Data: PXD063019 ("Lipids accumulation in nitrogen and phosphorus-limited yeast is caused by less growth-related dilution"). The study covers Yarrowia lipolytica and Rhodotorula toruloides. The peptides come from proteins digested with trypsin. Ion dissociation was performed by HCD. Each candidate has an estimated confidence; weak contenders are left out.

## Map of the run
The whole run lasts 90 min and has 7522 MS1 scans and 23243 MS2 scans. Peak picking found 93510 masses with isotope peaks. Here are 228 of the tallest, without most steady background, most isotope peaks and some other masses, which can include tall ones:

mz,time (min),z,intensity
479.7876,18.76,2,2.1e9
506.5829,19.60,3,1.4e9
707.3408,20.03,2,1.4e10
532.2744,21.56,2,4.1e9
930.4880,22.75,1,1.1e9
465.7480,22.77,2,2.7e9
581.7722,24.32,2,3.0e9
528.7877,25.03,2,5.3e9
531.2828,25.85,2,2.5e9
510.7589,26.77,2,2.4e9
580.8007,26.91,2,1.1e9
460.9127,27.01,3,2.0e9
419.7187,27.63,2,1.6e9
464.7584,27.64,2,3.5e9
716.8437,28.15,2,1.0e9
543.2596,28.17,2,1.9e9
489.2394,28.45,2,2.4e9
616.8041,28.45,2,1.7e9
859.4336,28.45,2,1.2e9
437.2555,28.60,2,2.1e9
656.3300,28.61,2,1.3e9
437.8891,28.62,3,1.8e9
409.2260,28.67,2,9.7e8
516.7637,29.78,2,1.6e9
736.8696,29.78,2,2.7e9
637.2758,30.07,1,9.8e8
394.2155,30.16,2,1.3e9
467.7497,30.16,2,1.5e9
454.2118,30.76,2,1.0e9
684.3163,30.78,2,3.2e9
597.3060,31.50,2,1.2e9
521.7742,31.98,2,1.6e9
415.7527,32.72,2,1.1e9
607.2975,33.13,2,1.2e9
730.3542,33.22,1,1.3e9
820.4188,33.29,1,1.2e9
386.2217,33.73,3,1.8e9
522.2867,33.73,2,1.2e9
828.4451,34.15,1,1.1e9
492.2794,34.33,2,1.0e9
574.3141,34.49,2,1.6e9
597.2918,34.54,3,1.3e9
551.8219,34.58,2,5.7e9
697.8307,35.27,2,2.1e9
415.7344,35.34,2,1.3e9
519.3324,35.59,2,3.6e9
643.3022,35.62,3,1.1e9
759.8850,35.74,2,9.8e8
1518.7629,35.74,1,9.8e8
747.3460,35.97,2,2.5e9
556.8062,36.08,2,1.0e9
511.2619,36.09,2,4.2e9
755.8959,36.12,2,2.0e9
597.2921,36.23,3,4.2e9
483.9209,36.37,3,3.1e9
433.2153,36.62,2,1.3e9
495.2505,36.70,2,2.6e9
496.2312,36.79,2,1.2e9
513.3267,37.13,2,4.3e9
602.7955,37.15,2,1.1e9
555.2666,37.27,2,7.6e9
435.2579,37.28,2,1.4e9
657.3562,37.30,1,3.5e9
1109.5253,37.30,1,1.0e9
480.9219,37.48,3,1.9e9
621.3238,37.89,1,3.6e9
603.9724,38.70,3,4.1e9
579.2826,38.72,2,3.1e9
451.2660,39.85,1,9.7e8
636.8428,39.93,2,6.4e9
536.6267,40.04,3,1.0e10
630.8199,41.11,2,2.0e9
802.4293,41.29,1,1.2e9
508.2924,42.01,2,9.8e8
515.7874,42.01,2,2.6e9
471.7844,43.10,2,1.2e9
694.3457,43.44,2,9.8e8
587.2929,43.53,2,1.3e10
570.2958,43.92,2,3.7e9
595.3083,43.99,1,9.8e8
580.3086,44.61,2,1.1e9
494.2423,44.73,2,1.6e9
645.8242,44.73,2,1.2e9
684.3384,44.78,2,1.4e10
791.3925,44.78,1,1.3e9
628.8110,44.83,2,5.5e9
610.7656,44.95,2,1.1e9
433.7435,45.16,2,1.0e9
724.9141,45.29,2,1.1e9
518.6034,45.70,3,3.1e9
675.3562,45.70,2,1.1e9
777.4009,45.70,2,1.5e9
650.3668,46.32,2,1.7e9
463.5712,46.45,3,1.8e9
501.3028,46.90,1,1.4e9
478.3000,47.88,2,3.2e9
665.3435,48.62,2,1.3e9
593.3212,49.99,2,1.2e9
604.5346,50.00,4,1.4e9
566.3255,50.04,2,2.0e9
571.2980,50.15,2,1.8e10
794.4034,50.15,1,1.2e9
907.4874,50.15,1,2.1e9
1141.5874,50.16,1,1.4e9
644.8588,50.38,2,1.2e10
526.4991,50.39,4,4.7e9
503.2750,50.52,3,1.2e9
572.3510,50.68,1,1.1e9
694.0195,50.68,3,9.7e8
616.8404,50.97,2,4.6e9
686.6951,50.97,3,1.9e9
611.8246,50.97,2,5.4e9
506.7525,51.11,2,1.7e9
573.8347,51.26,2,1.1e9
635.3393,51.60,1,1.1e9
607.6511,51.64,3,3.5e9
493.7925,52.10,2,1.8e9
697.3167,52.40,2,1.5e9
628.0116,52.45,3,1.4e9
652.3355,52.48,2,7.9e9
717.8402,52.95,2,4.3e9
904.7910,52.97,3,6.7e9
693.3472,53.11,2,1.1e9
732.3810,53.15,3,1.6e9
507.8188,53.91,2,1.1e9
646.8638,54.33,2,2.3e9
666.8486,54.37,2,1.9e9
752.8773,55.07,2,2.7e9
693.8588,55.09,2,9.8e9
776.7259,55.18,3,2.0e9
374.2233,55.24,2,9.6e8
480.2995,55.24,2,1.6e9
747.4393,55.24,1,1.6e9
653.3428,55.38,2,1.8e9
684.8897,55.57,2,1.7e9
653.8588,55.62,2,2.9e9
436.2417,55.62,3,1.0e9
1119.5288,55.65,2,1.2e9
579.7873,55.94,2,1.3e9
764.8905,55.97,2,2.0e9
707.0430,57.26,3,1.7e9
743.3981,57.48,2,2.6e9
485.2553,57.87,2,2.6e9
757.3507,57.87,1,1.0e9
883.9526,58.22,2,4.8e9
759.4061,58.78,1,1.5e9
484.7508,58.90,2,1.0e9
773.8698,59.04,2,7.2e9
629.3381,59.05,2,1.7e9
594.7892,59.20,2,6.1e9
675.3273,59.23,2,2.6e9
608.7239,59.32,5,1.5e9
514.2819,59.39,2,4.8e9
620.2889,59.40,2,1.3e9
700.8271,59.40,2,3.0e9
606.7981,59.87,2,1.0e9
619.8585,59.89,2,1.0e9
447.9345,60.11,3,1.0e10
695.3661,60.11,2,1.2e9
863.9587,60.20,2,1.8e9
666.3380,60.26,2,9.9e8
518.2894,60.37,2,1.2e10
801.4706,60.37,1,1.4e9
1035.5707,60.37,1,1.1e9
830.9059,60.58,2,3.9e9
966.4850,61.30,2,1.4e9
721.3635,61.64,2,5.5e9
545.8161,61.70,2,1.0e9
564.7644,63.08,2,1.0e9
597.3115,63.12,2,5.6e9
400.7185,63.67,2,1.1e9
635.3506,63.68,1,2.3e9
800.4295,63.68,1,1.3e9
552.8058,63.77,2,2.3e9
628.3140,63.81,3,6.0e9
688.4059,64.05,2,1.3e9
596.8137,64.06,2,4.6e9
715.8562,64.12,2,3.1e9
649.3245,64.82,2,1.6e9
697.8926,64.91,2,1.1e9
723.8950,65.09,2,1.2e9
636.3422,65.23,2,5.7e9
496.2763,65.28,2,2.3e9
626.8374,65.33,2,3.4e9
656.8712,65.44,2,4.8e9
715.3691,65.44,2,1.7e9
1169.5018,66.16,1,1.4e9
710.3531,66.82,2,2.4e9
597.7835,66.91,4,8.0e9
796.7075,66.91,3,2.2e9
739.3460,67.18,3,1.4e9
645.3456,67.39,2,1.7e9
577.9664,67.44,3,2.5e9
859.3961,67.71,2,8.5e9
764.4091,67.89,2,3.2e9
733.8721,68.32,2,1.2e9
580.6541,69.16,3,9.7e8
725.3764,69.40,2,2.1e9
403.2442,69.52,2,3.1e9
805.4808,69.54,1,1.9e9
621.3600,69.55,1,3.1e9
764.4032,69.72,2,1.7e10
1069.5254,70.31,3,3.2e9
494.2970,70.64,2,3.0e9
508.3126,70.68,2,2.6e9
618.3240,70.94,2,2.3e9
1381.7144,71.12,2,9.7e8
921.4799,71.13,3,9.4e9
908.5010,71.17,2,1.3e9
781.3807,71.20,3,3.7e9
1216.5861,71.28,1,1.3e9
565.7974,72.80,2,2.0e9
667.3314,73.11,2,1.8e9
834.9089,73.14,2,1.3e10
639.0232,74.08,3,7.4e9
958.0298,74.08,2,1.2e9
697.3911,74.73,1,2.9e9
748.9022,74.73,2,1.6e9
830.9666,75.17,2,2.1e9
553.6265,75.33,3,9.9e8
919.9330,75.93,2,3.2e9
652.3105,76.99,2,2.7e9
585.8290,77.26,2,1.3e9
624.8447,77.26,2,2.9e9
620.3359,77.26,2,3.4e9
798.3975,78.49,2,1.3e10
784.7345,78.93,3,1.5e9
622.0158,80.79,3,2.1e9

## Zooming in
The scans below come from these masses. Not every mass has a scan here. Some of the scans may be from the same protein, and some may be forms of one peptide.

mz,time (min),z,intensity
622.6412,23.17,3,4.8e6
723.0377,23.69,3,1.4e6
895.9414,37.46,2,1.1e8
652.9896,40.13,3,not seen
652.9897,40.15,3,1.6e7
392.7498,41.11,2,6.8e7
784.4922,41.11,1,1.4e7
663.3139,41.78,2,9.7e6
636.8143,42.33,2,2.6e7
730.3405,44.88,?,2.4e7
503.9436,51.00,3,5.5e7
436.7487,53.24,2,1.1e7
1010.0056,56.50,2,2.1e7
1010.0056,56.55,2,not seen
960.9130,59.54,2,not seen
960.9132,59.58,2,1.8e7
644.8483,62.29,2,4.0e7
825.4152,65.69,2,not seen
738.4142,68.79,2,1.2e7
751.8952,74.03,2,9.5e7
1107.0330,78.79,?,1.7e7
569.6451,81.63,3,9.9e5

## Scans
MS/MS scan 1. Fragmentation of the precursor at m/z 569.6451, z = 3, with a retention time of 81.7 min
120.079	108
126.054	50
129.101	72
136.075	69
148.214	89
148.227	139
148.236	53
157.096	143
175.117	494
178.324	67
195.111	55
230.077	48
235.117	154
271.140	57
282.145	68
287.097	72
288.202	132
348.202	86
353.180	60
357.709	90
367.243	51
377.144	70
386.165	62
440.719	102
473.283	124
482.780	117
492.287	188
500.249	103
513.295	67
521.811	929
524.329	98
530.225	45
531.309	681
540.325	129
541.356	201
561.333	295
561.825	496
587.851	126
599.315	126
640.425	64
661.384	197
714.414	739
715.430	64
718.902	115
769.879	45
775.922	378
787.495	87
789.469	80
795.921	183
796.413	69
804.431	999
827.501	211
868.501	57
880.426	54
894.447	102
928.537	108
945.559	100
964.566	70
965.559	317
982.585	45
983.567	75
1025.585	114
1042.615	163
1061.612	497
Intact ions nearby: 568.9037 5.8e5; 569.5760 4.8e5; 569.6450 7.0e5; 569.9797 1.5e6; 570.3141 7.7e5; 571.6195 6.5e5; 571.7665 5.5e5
Best hit: VGNDFLPHLPSLEIR, probability 0.99
Protein: 5'-3' exoribonuclease (FGENESH: predicted gene_5.555, A0A0K3CBL7)
Assignments:
  804.431 y14++
  714.414 y6
  531.309 y9++
  1061.612 y9
  175.117 y1
  775.922 y13++
  827.501 y7
  661.384 y11++
  795.921 y14-NH3++
  235.117 internal-PH
  157.096 b2
  288.202 y2
  587.851 y10++
  482.780 y8++
  718.902 y12++
  120.079 F immonium
  440.719 b8++
  357.709 y6++
  348.202 internal-LPH
  287.097 internal-GND
  129.101 a2
  377.144 internal-NDF
  964.566 y8
  513.295 y4-NH3
  386.165 b4
  271.140 b3
  880.426 b8
  230.077 internal-ND

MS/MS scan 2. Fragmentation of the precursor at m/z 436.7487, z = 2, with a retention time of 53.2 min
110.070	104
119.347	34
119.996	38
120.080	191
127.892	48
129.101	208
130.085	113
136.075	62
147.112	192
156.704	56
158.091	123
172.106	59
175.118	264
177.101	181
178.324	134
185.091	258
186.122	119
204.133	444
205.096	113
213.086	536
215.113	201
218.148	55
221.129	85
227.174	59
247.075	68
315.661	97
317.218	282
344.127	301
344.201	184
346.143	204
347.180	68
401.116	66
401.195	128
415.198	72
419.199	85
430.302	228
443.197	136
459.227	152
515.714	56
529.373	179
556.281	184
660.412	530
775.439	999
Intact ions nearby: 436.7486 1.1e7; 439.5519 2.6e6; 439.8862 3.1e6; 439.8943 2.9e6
Best hit: PDMVLLGK, probability 0.99
Protein: ornithine aminotransferase (FGENESH: predicted gene_6.511, A0A0K3CFI5)
Assignments:
  775.439 y7
  213.086 b2
  660.412 y6
  204.133 y2
  344.127 b3
  317.218 y3
  185.091 a2
  430.302 y4
  129.101 y1-H2O
  346.143 internal-DMV
  147.112 y1
  556.281 b5
  344.201 internal-MVL
  529.373 y5
  459.227 internal-DMVL
  443.197 b4
  186.122 y2-H2O
  130.085 y1-NH3
  415.198 a4
  247.075 internal-DM
  227.174 internal-LL

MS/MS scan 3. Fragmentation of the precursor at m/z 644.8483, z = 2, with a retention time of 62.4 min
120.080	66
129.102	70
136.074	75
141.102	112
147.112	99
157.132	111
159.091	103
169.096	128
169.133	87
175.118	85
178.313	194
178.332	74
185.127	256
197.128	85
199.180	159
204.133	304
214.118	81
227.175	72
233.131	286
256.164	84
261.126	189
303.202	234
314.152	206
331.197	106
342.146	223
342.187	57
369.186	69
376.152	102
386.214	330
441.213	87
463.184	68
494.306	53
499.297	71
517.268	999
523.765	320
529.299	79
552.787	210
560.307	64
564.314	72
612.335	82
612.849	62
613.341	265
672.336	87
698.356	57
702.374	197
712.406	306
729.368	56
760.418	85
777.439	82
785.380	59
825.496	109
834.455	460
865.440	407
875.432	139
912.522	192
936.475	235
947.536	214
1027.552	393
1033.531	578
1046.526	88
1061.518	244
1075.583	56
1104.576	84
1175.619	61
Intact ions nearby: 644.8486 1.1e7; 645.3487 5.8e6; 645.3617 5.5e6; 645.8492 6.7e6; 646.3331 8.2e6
Best hit: LAAPAYGDLLER, probability 0.99
Protein: RHTO0S11e05952g1_1 (RHTO0S_11e05952g, A0A061B7J5)
Assignments:
  517.268 y9++
  1033.531 y9
  865.440 y7
  185.127 b2
  936.475 y8
  552.787 y10++
  702.374 y6
  157.132 a2
  175.118 y1
  1104.576 y10
  256.164 b3
  136.074 Y immonium
  1175.619 y11

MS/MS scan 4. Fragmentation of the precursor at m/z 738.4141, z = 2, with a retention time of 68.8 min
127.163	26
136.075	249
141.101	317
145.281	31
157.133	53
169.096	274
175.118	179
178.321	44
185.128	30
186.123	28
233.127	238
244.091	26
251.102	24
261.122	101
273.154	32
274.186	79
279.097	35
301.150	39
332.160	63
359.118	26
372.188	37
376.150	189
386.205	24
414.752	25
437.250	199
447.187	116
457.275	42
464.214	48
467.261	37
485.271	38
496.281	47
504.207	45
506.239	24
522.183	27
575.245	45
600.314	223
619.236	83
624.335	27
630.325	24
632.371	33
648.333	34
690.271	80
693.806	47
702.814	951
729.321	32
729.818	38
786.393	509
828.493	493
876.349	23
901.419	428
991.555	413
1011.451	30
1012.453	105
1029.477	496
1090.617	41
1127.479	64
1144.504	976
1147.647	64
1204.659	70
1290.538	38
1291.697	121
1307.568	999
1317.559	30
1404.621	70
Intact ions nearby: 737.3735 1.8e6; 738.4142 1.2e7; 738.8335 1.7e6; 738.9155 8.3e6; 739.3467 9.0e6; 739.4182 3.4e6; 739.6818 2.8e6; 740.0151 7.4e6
Best hit: ALSGGVYPVSAVLSR, probability 0.99
Protein: ornithine aminotransferase (FGENESH: predicted gene_6.511, A0A0K3CFI5)
Assignments:
  828.493 y8
  991.555 y9
  136.075 Y immonium
  175.118 y1
  1291.697 y13
  1204.659 y12
  1147.647 y11
  157.133 a2
  496.281 y9++
  457.275 y4-NH3
  1090.617 y10
  301.150 internal-SGGV
  485.271 b6
  467.261 b6-H2O
  648.333 b7
  632.371 y6
  185.128 b2
  414.752 y8++
  630.325 b7-H2O
  386.205 b5

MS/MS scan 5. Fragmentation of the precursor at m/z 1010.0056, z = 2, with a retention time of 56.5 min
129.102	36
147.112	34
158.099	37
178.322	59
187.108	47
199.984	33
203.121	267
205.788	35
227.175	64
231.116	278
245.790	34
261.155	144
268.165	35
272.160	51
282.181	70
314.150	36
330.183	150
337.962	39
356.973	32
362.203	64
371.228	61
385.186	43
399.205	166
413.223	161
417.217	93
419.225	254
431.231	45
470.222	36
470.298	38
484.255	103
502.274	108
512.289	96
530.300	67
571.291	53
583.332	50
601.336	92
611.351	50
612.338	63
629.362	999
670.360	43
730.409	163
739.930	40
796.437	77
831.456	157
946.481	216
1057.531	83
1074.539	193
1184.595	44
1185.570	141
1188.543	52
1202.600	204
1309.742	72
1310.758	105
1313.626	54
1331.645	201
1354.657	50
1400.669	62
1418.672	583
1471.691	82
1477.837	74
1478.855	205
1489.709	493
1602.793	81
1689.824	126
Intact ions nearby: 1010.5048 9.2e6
Best hit: MVVSLASEQQDTTPLGTNK, probability 0.99
Protein: Probable RNA-binding protein 18 (FGENESH: predicted gene_10.147, A0A0K3CIG8)
Assignments:
  629.362 y6
  1418.672 y13
  1489.709 y14
  231.116 b2
  203.121 a2
  419.225 y4
  946.481 y9
  1202.600 y11
  1331.645 y12
  1074.539 y10
  399.205 b4-H2O
  730.409 y7
  831.456 y8
  330.183 b3
  261.155 y2
  1185.570 y11-NH3
  1689.824 y16
  512.289 b5-H2O
  417.217 b4
  601.336 b6
  1471.691 y14-H2O
  1602.793 y15
  530.300 b5
  362.203 y3
  612.338 y6-NH3
  1400.669 y13-H2O
  371.228 internal-VSLA
  1313.626 y12-H2O
  1188.543 b11
  272.160 internal-SLA
  611.351 y6-H2O
  187.108 internal-VS
  1184.595 y11-H2O
  670.360 b7-H2O
  129.102 y1-H2O
  268.165 internal-PLG
  147.112 y1

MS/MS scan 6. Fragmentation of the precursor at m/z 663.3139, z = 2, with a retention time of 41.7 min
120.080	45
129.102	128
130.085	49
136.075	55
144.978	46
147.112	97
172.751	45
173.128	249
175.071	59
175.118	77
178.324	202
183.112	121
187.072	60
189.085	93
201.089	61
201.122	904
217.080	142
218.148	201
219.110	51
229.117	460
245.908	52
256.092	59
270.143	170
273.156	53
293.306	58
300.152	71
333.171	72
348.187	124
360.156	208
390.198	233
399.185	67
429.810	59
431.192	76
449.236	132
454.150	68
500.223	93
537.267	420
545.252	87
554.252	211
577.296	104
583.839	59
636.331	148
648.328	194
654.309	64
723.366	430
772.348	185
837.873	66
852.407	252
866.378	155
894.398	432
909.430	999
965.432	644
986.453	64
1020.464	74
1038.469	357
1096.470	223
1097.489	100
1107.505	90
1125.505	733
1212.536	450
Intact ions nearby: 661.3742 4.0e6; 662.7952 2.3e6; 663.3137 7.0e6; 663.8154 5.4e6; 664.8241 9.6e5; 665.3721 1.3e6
Best hit: LSSEGESVFGDAK, probability 0.99
Protein: Uncharacterized protein (AAT19DRAFT_15678, A0A2T0A7V7)
Assignments:
  909.430 y9
  201.122 b2
  1125.505 y11
  1212.536 y12
  723.366 y7
  537.267 y5
  1038.469 y10
  852.407 y8
  173.128 a2
  390.198 y4
  554.252 y11-H2O++
  218.148 y2
  270.143 b3-H2O
  636.331 y6
  217.080 internal-SE
  129.102 y1-H2O
  183.112 b2-H2O
  147.112 y1
  189.085 internal-SE-CO
  1107.505 y11-H2O
  1020.464 y10-H2O
  333.171 y3
  399.185 b4-H2O
  654.309 precursor-H2O++
  187.072 internal-EG
  175.071 internal-SS
  130.085 y1-NH3
  120.080 F immonium

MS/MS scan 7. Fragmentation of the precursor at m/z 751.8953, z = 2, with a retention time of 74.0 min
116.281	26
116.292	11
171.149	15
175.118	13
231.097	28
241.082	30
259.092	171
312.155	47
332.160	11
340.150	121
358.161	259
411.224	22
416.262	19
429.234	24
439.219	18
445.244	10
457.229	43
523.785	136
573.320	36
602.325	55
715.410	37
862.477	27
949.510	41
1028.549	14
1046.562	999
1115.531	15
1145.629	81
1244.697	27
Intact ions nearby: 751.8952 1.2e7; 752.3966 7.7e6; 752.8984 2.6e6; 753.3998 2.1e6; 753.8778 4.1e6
Best hit: EEVVPSFLGEAVAR, probability 0.99
Protein: BY PROTMAP: gi|472586515|gb|EMS24034.1| spindle pole body component Alp6 [Rhodosporidium toruloides NP11] gi|647397918|emb|CDR41343.1| RHTO0S06e00936g1_1 [Rhodosporidium toruloides] (FGENESH: predicted gene_2.38, A0A0K3C825)
Assignments:
  1046.562 y10
  358.161 b3
  259.092 b2
  523.785 y10++
  340.150 b3-H2O
  1145.629 y11
  602.325 y6
  457.229 b4
  949.510 y9
  715.410 y7
  573.320 y11++
  241.082 b2-H2O
  231.097 a2
  1244.697 y12
  862.477 y8
  429.234 a4
  416.262 y4
  439.219 b4-H2O
  1028.549 y10-H2O
  175.118 y1
  332.160 internal-PSF
  445.244 internal-PSFL

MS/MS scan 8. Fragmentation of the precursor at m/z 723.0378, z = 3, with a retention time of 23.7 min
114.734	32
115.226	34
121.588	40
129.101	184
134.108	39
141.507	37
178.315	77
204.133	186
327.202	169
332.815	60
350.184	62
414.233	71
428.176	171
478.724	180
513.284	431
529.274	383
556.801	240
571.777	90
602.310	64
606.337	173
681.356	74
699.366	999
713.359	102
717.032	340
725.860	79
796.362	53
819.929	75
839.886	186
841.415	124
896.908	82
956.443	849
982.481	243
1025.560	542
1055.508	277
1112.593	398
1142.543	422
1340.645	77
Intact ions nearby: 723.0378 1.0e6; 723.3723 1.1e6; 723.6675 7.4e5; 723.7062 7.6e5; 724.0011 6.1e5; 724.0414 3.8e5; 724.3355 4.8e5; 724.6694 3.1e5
Best hit: RSPSTPSQDVSPTKPPATEGK, probability 0.99
Protein: Proteophosphoglycan ppg4 (FGENESH: predicted gene_9.214, A0A0K3CK07)
Assignments:
  699.366 y7
  956.443 b9
  1025.560 y10
  513.284 y10++
  1142.543 b11
  1112.593 y11
  529.274 b5
  717.032 precursor-H2O+++
  1055.508 b10
  982.481 b19++
  556.801 y11++
  204.133 y2
  129.101 y1-H2O
  478.724 b9++
  606.337 y12++
  428.176 internal-PSQD
  327.202 internal-PTK
  841.415 b8
  713.359 b7
  571.777 b11++
  725.860 b14-H2O++
  1340.645 b13
  819.929 y16++
  681.356 y7-H2O
  414.233 y8++
  602.310 y6
  350.184 y7++

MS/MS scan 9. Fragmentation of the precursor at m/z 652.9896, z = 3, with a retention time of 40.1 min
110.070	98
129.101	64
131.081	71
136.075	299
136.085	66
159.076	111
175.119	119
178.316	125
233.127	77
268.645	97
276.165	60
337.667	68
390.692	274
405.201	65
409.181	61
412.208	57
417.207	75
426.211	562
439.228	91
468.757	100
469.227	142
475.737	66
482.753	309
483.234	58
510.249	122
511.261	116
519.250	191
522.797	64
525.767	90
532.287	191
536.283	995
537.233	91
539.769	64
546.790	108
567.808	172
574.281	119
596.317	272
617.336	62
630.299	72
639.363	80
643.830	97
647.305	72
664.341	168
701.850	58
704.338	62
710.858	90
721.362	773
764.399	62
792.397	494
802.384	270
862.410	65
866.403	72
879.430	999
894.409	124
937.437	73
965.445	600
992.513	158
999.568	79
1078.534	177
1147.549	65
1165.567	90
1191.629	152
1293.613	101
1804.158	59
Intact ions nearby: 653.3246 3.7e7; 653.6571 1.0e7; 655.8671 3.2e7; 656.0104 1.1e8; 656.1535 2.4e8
Best hit: AGPSSHPPAYLSAGQPYTR, probability 0.99
Protein: Cdk-related kinase 1 (FGENESH: predicted gene_9.440, A0A0K3CJW7)
Assignments:
  879.430 y8
  536.283 y4
  721.362 y6
  965.445 b10
  792.397 y7
  136.075 Y immonium
  802.384 b9
  519.250 y4-NH3
  1078.534 b11
  664.341 y5
  992.513 y9
  175.119 y1
  574.281 b12-H2O++
  159.076 internal-SA
  1293.613 b14
  110.070 H immonium
  268.645 y4++
  439.228 y3
  710.858 y13++
  1165.567 b12
  131.081 internal-SA-CO
  862.410 y8-NH3
  1147.549 b12-H2O
  539.769 b11++
  704.338 y6-NH3
  409.181 internal-PSSH
  276.165 y2
  701.850 y13-H2O++

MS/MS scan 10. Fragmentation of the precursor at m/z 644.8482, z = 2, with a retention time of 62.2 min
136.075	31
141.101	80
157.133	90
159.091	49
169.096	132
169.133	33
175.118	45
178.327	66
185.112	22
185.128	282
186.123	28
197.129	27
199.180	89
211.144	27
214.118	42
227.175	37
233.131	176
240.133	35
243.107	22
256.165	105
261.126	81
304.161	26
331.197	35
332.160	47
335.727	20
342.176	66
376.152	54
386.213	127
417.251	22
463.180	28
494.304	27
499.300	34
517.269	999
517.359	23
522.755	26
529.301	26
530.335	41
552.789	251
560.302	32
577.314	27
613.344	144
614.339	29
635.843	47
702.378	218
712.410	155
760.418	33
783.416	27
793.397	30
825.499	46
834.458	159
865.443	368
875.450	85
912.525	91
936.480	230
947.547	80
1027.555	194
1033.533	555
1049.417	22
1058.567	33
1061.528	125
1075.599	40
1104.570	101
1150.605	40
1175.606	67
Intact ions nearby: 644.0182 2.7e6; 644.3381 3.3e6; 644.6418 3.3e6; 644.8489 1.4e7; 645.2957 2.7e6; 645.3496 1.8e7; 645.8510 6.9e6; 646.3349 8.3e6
Same precursor as scan 3 and at about the same time. Shared peaks include scan 3's y6, y7, y8, y9, y9++, y10, y10++ and y11.
Best hit: LAAPAYGDLLER, probability 0.99
Protein: RHTO0S11e05952g1_1 (RHTO0S_11e05952g, A0A061B7J5)
Assignments:
  517.269 y9++
  1033.533 y9
  865.443 y7
  185.128 b2
  552.789 y10++
  936.480 y8
  702.378 y6
  169.096 internal-AP
  256.165 b3
  1104.570 y10
  157.133 a2
  141.101 internal-AP-CO
  1175.606 y11
  332.160 internal-PAY
  635.843 precursor-H2O++
  175.118 y1
  530.335 y4
  240.133 internal-AAP
  136.075 Y immonium
  304.161 y2
Another precursor seems to contribute: ILWDSISQTPK/2 at m/z 644.35, with b2 227.175, y5 560.302, y7 760.418, y8 875.450, y9 1061.528

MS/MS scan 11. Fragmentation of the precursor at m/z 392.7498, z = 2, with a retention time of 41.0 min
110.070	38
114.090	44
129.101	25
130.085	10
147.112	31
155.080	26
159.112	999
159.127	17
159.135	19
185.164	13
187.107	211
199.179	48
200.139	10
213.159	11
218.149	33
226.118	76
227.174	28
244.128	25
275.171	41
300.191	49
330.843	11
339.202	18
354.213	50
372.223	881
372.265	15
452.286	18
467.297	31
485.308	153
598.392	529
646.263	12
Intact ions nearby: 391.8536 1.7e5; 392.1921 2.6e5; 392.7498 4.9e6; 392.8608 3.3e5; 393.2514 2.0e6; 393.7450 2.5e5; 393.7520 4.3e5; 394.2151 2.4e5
Best hit: SVLLPGAK, probability 0.99
Protein: 5'-3' exoribonuclease (FGENESH: predicted gene_5.555, A0A0K3CBL7)
Assignments:
  159.112 a2
  372.223 y4
  598.392 y6
  187.107 b2
  485.308 y5
  226.118 internal-PGA
  354.213 y4-H2O
  300.191 b3
  199.179 internal-LL-CO
  275.171 y3
  218.149 y2
  147.112 y1
  227.174 internal-LL
  155.080 internal-PG
  129.101 y1-H2O
  339.202 internal-LPGA
  185.164 internal-VL-CO
  213.159 internal-VL
  130.085 y1-NH3
  200.139 y2-H2O

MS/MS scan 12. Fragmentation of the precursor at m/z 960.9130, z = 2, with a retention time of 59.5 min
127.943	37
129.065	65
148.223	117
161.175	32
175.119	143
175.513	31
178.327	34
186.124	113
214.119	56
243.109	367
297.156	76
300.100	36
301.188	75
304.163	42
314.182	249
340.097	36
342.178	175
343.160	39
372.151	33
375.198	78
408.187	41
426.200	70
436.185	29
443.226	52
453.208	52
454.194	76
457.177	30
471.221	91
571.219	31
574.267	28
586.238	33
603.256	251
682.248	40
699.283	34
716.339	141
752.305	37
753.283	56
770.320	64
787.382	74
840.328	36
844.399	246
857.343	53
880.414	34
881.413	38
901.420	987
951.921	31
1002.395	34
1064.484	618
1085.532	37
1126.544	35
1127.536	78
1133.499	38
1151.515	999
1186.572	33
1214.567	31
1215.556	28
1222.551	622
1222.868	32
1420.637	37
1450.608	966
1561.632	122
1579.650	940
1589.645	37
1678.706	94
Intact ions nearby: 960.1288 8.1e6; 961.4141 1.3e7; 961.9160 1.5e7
Best hit: GANVEC(nem)ASYGGAIC(nem)AER, probability 0.99
Protein: Cytidine deaminase (FGENESH: predicted gene_9.9, A0A0K3CJH5)
Assignments:
  1151.515 y10
  901.420 y8
  1450.608 y12
  1579.650 y13
  1222.551 y11
  1064.484 y9
  243.109 b3
  603.256 y4
  314.182 a4
  844.399 y7
  342.178 b4
  175.119 y1
  716.339 y5
  1561.632 y13-H2O
  186.124 internal-NV-CO
  1678.706 y14
  471.221 b5
  375.198 y3
  454.194 b5-NH3
  787.382 y6
  129.065 b2
  770.320 b7
  753.283 b7-NH3
  214.119 internal-NV
  857.343 b8
  443.226 a5
  453.208 b5-H2O
  304.163 y2
  682.248 b6-NH3
  343.160 internal-NVE
  1133.499 y10-H2O
  752.305 b7-H2O
  300.100 internal-C(nem)A
  1002.395 b9-H2O
  699.283 b6
  571.219 internal-NVEC(nem)
  457.177 internal-VEC(nem)

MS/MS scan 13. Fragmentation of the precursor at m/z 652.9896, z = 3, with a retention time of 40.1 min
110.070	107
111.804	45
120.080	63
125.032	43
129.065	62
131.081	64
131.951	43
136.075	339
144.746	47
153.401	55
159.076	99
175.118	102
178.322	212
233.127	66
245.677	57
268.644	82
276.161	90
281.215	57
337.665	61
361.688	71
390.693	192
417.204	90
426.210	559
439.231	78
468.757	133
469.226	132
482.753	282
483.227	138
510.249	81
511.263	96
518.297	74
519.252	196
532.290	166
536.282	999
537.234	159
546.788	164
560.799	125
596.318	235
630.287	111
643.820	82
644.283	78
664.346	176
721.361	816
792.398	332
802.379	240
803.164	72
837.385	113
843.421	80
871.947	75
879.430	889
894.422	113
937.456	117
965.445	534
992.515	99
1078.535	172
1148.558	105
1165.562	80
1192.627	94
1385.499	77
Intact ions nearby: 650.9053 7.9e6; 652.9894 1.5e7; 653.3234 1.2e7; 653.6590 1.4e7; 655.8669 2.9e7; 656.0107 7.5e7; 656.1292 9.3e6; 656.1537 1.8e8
Same precursor as scan 9 and at about the same time. Shared peaks include that scan's y3, y4, y4++, y5, y6, y7, y8 and y9.
Best hit: AGPSSHPPAYLSAGQPYTR, probability 0.99
Protein: Cdk-related kinase 1 (FGENESH: predicted gene_9.440, A0A0K3CJW7)
Assignments:
  536.282 y4
  879.430 y8
  721.361 y6
  965.445 b10
  136.075 Y immonium
  792.398 y7
  802.379 b9
  519.252 y4-NH3
  664.346 y5
  1078.535 b11
  537.234 b6
  483.227 b10++
  937.456 a10
  110.070 H immonium
  175.118 y1
  159.076 internal-SA
  992.515 y9
  276.161 y2
  268.644 y4++
  1165.562 b12
  439.231 y3
  131.081 internal-SA-CO
  129.065 b2

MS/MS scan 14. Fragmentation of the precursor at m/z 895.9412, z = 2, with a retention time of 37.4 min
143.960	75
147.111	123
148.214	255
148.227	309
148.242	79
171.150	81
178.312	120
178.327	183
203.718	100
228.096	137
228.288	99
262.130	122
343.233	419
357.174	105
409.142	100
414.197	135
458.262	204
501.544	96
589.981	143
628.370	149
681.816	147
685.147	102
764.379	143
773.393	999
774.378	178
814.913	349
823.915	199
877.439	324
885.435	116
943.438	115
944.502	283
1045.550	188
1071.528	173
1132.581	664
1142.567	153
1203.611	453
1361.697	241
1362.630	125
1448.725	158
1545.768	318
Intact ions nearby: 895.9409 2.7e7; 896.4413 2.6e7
Best hit: GSTPSGTASTSGTAGIDPVK, probability 0.99
Protein: Probable RNA-binding protein 18 (FGENESH: predicted gene_10.147, A0A0K3CIG8)
Assignments:
  773.393 y17++
  1132.581 y12
  1203.611 y13
  343.233 y3
  814.913 y18-H2O++
  1545.768 y17
  944.502 y10
  1361.697 y15
  458.262 y4
  823.915 y18++
  1045.550 y11
  1448.725 y16
  628.370 y6
  764.379 y17-H2O++
  228.096 b3-H2O
  414.197 internal-PSGTA
  147.111 y1
  357.174 internal-AGID

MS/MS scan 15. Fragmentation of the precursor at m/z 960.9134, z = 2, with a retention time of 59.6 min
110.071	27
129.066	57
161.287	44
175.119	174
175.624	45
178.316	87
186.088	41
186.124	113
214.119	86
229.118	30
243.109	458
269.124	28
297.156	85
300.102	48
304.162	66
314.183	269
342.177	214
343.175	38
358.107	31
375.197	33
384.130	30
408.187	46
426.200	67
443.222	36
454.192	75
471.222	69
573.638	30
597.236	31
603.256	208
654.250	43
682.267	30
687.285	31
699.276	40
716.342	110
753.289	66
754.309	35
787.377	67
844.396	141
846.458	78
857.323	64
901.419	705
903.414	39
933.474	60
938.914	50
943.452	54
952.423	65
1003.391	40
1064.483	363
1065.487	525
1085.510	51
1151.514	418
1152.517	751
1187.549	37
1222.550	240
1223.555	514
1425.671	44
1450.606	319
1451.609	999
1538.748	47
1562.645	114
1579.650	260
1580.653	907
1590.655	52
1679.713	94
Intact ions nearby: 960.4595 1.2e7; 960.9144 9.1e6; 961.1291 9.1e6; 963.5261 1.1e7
Same precursor as scan 12 and at about the same time. The peaks in common include that scan's y6, y7, y8, y9, y10, y11, y12 and y13.
Best hit: GANVEC(nem)ASYGGAIC(nem)AER, probability 0.99
Protein: Cytidine deaminase (FGENESH: predicted gene_9.9, A0A0K3CJH5)
Assignments:
  901.419 y8
  243.109 b3
  1151.514 y10
  1064.483 y9
  1450.606 y12
  314.183 a4
  1579.650 y13
  1222.550 y11
  342.177 b4
  603.256 y4
  175.119 y1
  844.396 y7
  186.124 internal-NV-CO
  716.342 y5
  214.119 internal-NV
  454.192 b5-NH3
  471.222 b5
  787.377 y6
  753.289 b7-NH3
  304.162 y2
  129.066 b2
  300.102 internal-C(nem)A
  186.088 internal-AN
  699.276 b6
  1003.391 b9-NH3
  443.222 a5
  375.197 y3
  358.107 internal-EC(nem)
  229.118 internal-VE

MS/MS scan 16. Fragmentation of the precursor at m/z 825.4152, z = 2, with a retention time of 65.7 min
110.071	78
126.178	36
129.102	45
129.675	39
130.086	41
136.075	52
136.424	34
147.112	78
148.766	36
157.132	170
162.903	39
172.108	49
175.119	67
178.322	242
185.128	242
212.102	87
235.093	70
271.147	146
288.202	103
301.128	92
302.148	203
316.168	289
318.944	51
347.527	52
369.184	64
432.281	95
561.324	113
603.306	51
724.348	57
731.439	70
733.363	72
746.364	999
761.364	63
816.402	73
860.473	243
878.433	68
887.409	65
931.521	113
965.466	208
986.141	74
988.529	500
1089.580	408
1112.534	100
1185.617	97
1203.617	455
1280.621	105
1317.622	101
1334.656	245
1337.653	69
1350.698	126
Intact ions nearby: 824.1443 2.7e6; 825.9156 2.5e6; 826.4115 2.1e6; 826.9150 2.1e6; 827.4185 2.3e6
Best hit: ALMMNTGAEAVETAIK, probability 0.99
Protein: ornithine aminotransferase (FGENESH: predicted gene_6.511, A0A0K3CFI5)
Assignments:
  988.529 y10
  1203.617 y12
  1089.580 y11
  316.168 b3
  1334.656 y13
  860.473 y8
  185.128 b2
  157.132 a2
  561.324 y5
  931.521 y9
  1317.622 y13-NH3
  1185.617 y12-H2O
  432.281 y4
  147.112 y1
  816.402 precursor-H2O++
  733.363 y14++
  731.439 y7
  724.348 y14-H2O++
  129.102 y1-H2O
  130.086 y1-NH3

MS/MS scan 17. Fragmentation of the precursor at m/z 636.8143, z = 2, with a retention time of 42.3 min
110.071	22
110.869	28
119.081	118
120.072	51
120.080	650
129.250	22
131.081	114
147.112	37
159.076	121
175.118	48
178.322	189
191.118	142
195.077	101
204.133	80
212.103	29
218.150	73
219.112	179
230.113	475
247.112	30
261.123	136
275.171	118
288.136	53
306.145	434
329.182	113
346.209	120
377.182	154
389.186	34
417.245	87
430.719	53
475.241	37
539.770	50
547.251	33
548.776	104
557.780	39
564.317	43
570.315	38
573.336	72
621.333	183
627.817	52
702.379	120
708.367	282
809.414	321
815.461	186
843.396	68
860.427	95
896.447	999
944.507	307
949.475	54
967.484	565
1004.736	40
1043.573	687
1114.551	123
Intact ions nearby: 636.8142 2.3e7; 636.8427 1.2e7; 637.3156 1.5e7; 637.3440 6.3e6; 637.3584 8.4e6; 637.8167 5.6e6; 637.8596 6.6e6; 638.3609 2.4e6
Best hit: SAFASTSGFAAAGK, probability 0.99
Protein: Proteophosphoglycan ppg4 (FGENESH: predicted gene_9.214, A0A0K3CK07)
Assignments:
  896.447 y10
  120.080 F immonium
  967.484 y11
  306.145 b3
  809.414 y9
  708.367 y8
  621.333 y7
  219.112 internal-AF
  377.182 b4
  191.118 internal-AF-CO
  1114.551 y12
  159.076 b2
  346.209 y4
  275.171 y3
  131.081 a2
  329.182 y4-NH3
  548.776 y12-H2O++
  417.245 y5
  204.133 y2
  949.475 y11-H2O
  288.136 b3-H2O
  564.317 y6
  557.780 y12++
  147.112 y1
  475.241 y11-H2O++
  547.251 b6-H2O

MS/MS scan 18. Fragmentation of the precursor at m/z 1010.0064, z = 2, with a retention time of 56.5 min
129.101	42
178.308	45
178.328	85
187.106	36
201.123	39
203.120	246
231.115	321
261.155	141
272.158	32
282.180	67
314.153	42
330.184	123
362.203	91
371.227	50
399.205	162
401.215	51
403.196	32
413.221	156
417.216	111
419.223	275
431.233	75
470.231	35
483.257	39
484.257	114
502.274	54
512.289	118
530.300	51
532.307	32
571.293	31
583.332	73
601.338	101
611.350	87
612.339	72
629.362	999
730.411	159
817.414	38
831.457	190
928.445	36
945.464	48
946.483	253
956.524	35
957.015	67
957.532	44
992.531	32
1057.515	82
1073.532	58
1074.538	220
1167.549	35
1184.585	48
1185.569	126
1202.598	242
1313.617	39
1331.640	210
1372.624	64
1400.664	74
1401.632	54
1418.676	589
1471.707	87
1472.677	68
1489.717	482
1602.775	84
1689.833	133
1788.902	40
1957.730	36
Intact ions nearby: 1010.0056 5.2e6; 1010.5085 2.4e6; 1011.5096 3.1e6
The same precursor as scan 5 and at about the same time. The peaks in common include that scan's y9, y10, y11, y12, y13, y14, y15 and y16.
Best hit: MVVSLASEQQDTTPLGTNK, probability 0.99
Protein: Probable RNA-binding protein 18 (FGENESH: predicted gene_10.147, A0A0K3CIG8)
Assignments:
  629.362 y6
  1418.676 y13
  1489.717 y14
  231.115 b2
  419.223 y4
  946.483 y9
  203.120 a2
  1202.598 y11
  1074.538 y10
  1331.640 y12
  831.457 y8
  399.205 b4-H2O
  730.411 y7
  261.155 y2
  1689.833 y16
  1185.569 y11-NH3
  330.184 b3
  512.289 b5-H2O
  417.216 b4
  601.338 b6
  362.203 y3
  1471.707 y14-H2O
  611.350 y6-H2O
  1602.775 y15
  1057.515 y10-NH3
  1400.664 y13-H2O
  583.332 b6-H2O
  612.339 y6-NH3
  1472.677 y14-NH3
  1372.624 b13-H2O
  1073.532 b10
  1401.632 y13-NH3
  530.300 b5
  401.215 y4-H2O
  371.227 internal-VSLA
  945.464 b9
  1184.585 y11-H2O
  129.101 y1-H2O
  1788.902 y17
  483.257 internal-PLGTN
  201.123 internal-SL
  1313.617 y12-H2O
  817.414 b8
  187.106 internal-VS
  928.445 b9-NH3
  272.158 internal-SLA
  532.307 y5

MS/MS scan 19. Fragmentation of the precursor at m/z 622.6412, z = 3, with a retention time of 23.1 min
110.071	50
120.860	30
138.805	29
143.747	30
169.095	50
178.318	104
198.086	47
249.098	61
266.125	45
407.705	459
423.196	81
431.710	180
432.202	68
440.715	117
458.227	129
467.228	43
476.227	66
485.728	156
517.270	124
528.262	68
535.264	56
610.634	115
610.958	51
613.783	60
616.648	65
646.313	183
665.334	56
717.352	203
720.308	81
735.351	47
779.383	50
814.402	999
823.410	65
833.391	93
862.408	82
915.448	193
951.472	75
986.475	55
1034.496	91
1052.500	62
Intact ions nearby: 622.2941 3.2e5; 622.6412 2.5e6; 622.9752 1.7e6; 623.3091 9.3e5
Best hit: no confident match

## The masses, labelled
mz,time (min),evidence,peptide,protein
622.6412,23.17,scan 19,not assigned,-
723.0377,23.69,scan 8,RSPSTPSQDVSPTKPPATEGK,Proteophosphoglycan ppg4 (A0A0K3CK07)
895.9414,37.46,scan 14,GSTPSGTASTSGTAGIDPVK,Probable RNA-binding protein 18 (A0A0K3CIG8)
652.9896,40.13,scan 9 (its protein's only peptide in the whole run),AGPSSHPPAYLSAGQPYTR,Cdk-related kinase 1 (A0A0K3CJW7) (rests on one peptide)
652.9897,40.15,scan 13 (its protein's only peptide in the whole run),AGPSSHPPAYLSAGQPYTR,Cdk-related kinase 1 (A0A0K3CJW7) (rests on one peptide)
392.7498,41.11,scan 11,SVLLPGAK,5'-3' exoribonuclease (A0A0K3CBL7)
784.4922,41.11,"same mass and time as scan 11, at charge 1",SVLLPGAK,5'-3' exoribonuclease (A0A0K3CBL7)
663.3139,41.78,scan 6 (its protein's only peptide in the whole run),LSSEGESVFGDAK,Uncharacterized protein (A0A2T0A7V7) (rests on one peptide)
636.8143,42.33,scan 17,SAFASTSGFAAAGK,Proteophosphoglycan ppg4 (A0A0K3CK07)
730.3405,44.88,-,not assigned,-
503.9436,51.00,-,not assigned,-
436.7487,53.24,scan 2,PDMVLLGK,ornithine aminotransferase (A0A0K3CFI5)
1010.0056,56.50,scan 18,MVVSLASEQQDTTPLGTNK,Probable RNA-binding protein 18 (A0A0K3CIG8)
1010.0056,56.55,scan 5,MVVSLASEQQDTTPLGTNK,Probable RNA-binding protein 18 (A0A0K3CIG8)
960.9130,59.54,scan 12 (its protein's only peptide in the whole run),GANVEC(nem)ASYGGAIC(nem)AER,Cytidine deaminase (A0A0K3CJH5) (rests on one peptide)
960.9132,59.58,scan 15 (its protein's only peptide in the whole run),GANVEC(nem)ASYGGAIC(nem)AER,Cytidine deaminase (A0A0K3CJH5) (rests on one peptide)
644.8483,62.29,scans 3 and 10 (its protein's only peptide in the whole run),LAAPAYGDLLER,RHTO0S11e05952g1_1 (A0A061B7J5) (rests on one peptide)
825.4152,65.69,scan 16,ALMMNTGAEAVETAIK,ornithine aminotransferase (A0A0K3CFI5)
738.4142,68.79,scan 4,ALSGGVYPVSAVLSR,ornithine aminotransferase (A0A0K3CFI5)
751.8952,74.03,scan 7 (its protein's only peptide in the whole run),EEVVPSFLGEAVAR,BY PROTMAP: gi|472586515|gb|EMS24034.1| spindle pole body component Alp6 [Rhodosporidium toruloides NP11] gi|647397918|emb|CDR41343.1| RHTO0S06e00936g1_1 [Rhodosporidium toruloides] (A0A0K3C825) (rests on one peptide)
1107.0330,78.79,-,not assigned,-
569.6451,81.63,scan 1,VGNDFLPHLPSLEIR,5'-3' exoribonuclease (A0A0K3CBL7)

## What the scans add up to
- Scans 1 and 11: 2 peptides of 5'-3' exoribonuclease (FGENESH: predicted gene_5.555, A0A0K3CBL7). These scans cover residues 349-363 and 937-944 of its 1144 residues.
- Scans 2, 4 and 16: 3 peptides of ornithine aminotransferase (FGENESH: predicted gene_6.511, A0A0K3CFI5). These scans cover residues 137-152 and 300-322 of its 485 residues.
- Scans 5, 14 and 18: 2 peptides of Probable RNA-binding protein 18 (FGENESH: predicted gene_10.147, A0A0K3CIG8). These scans cover residues 84-102 and 163-182 of its 200 residues.
- Scans 8 and 17: 2 peptides of Proteophosphoglycan ppg4 (FGENESH: predicted gene_9.214, A0A0K3CK07). These scans cover residues 916-936 and 1182-1195 of its 1360 residues.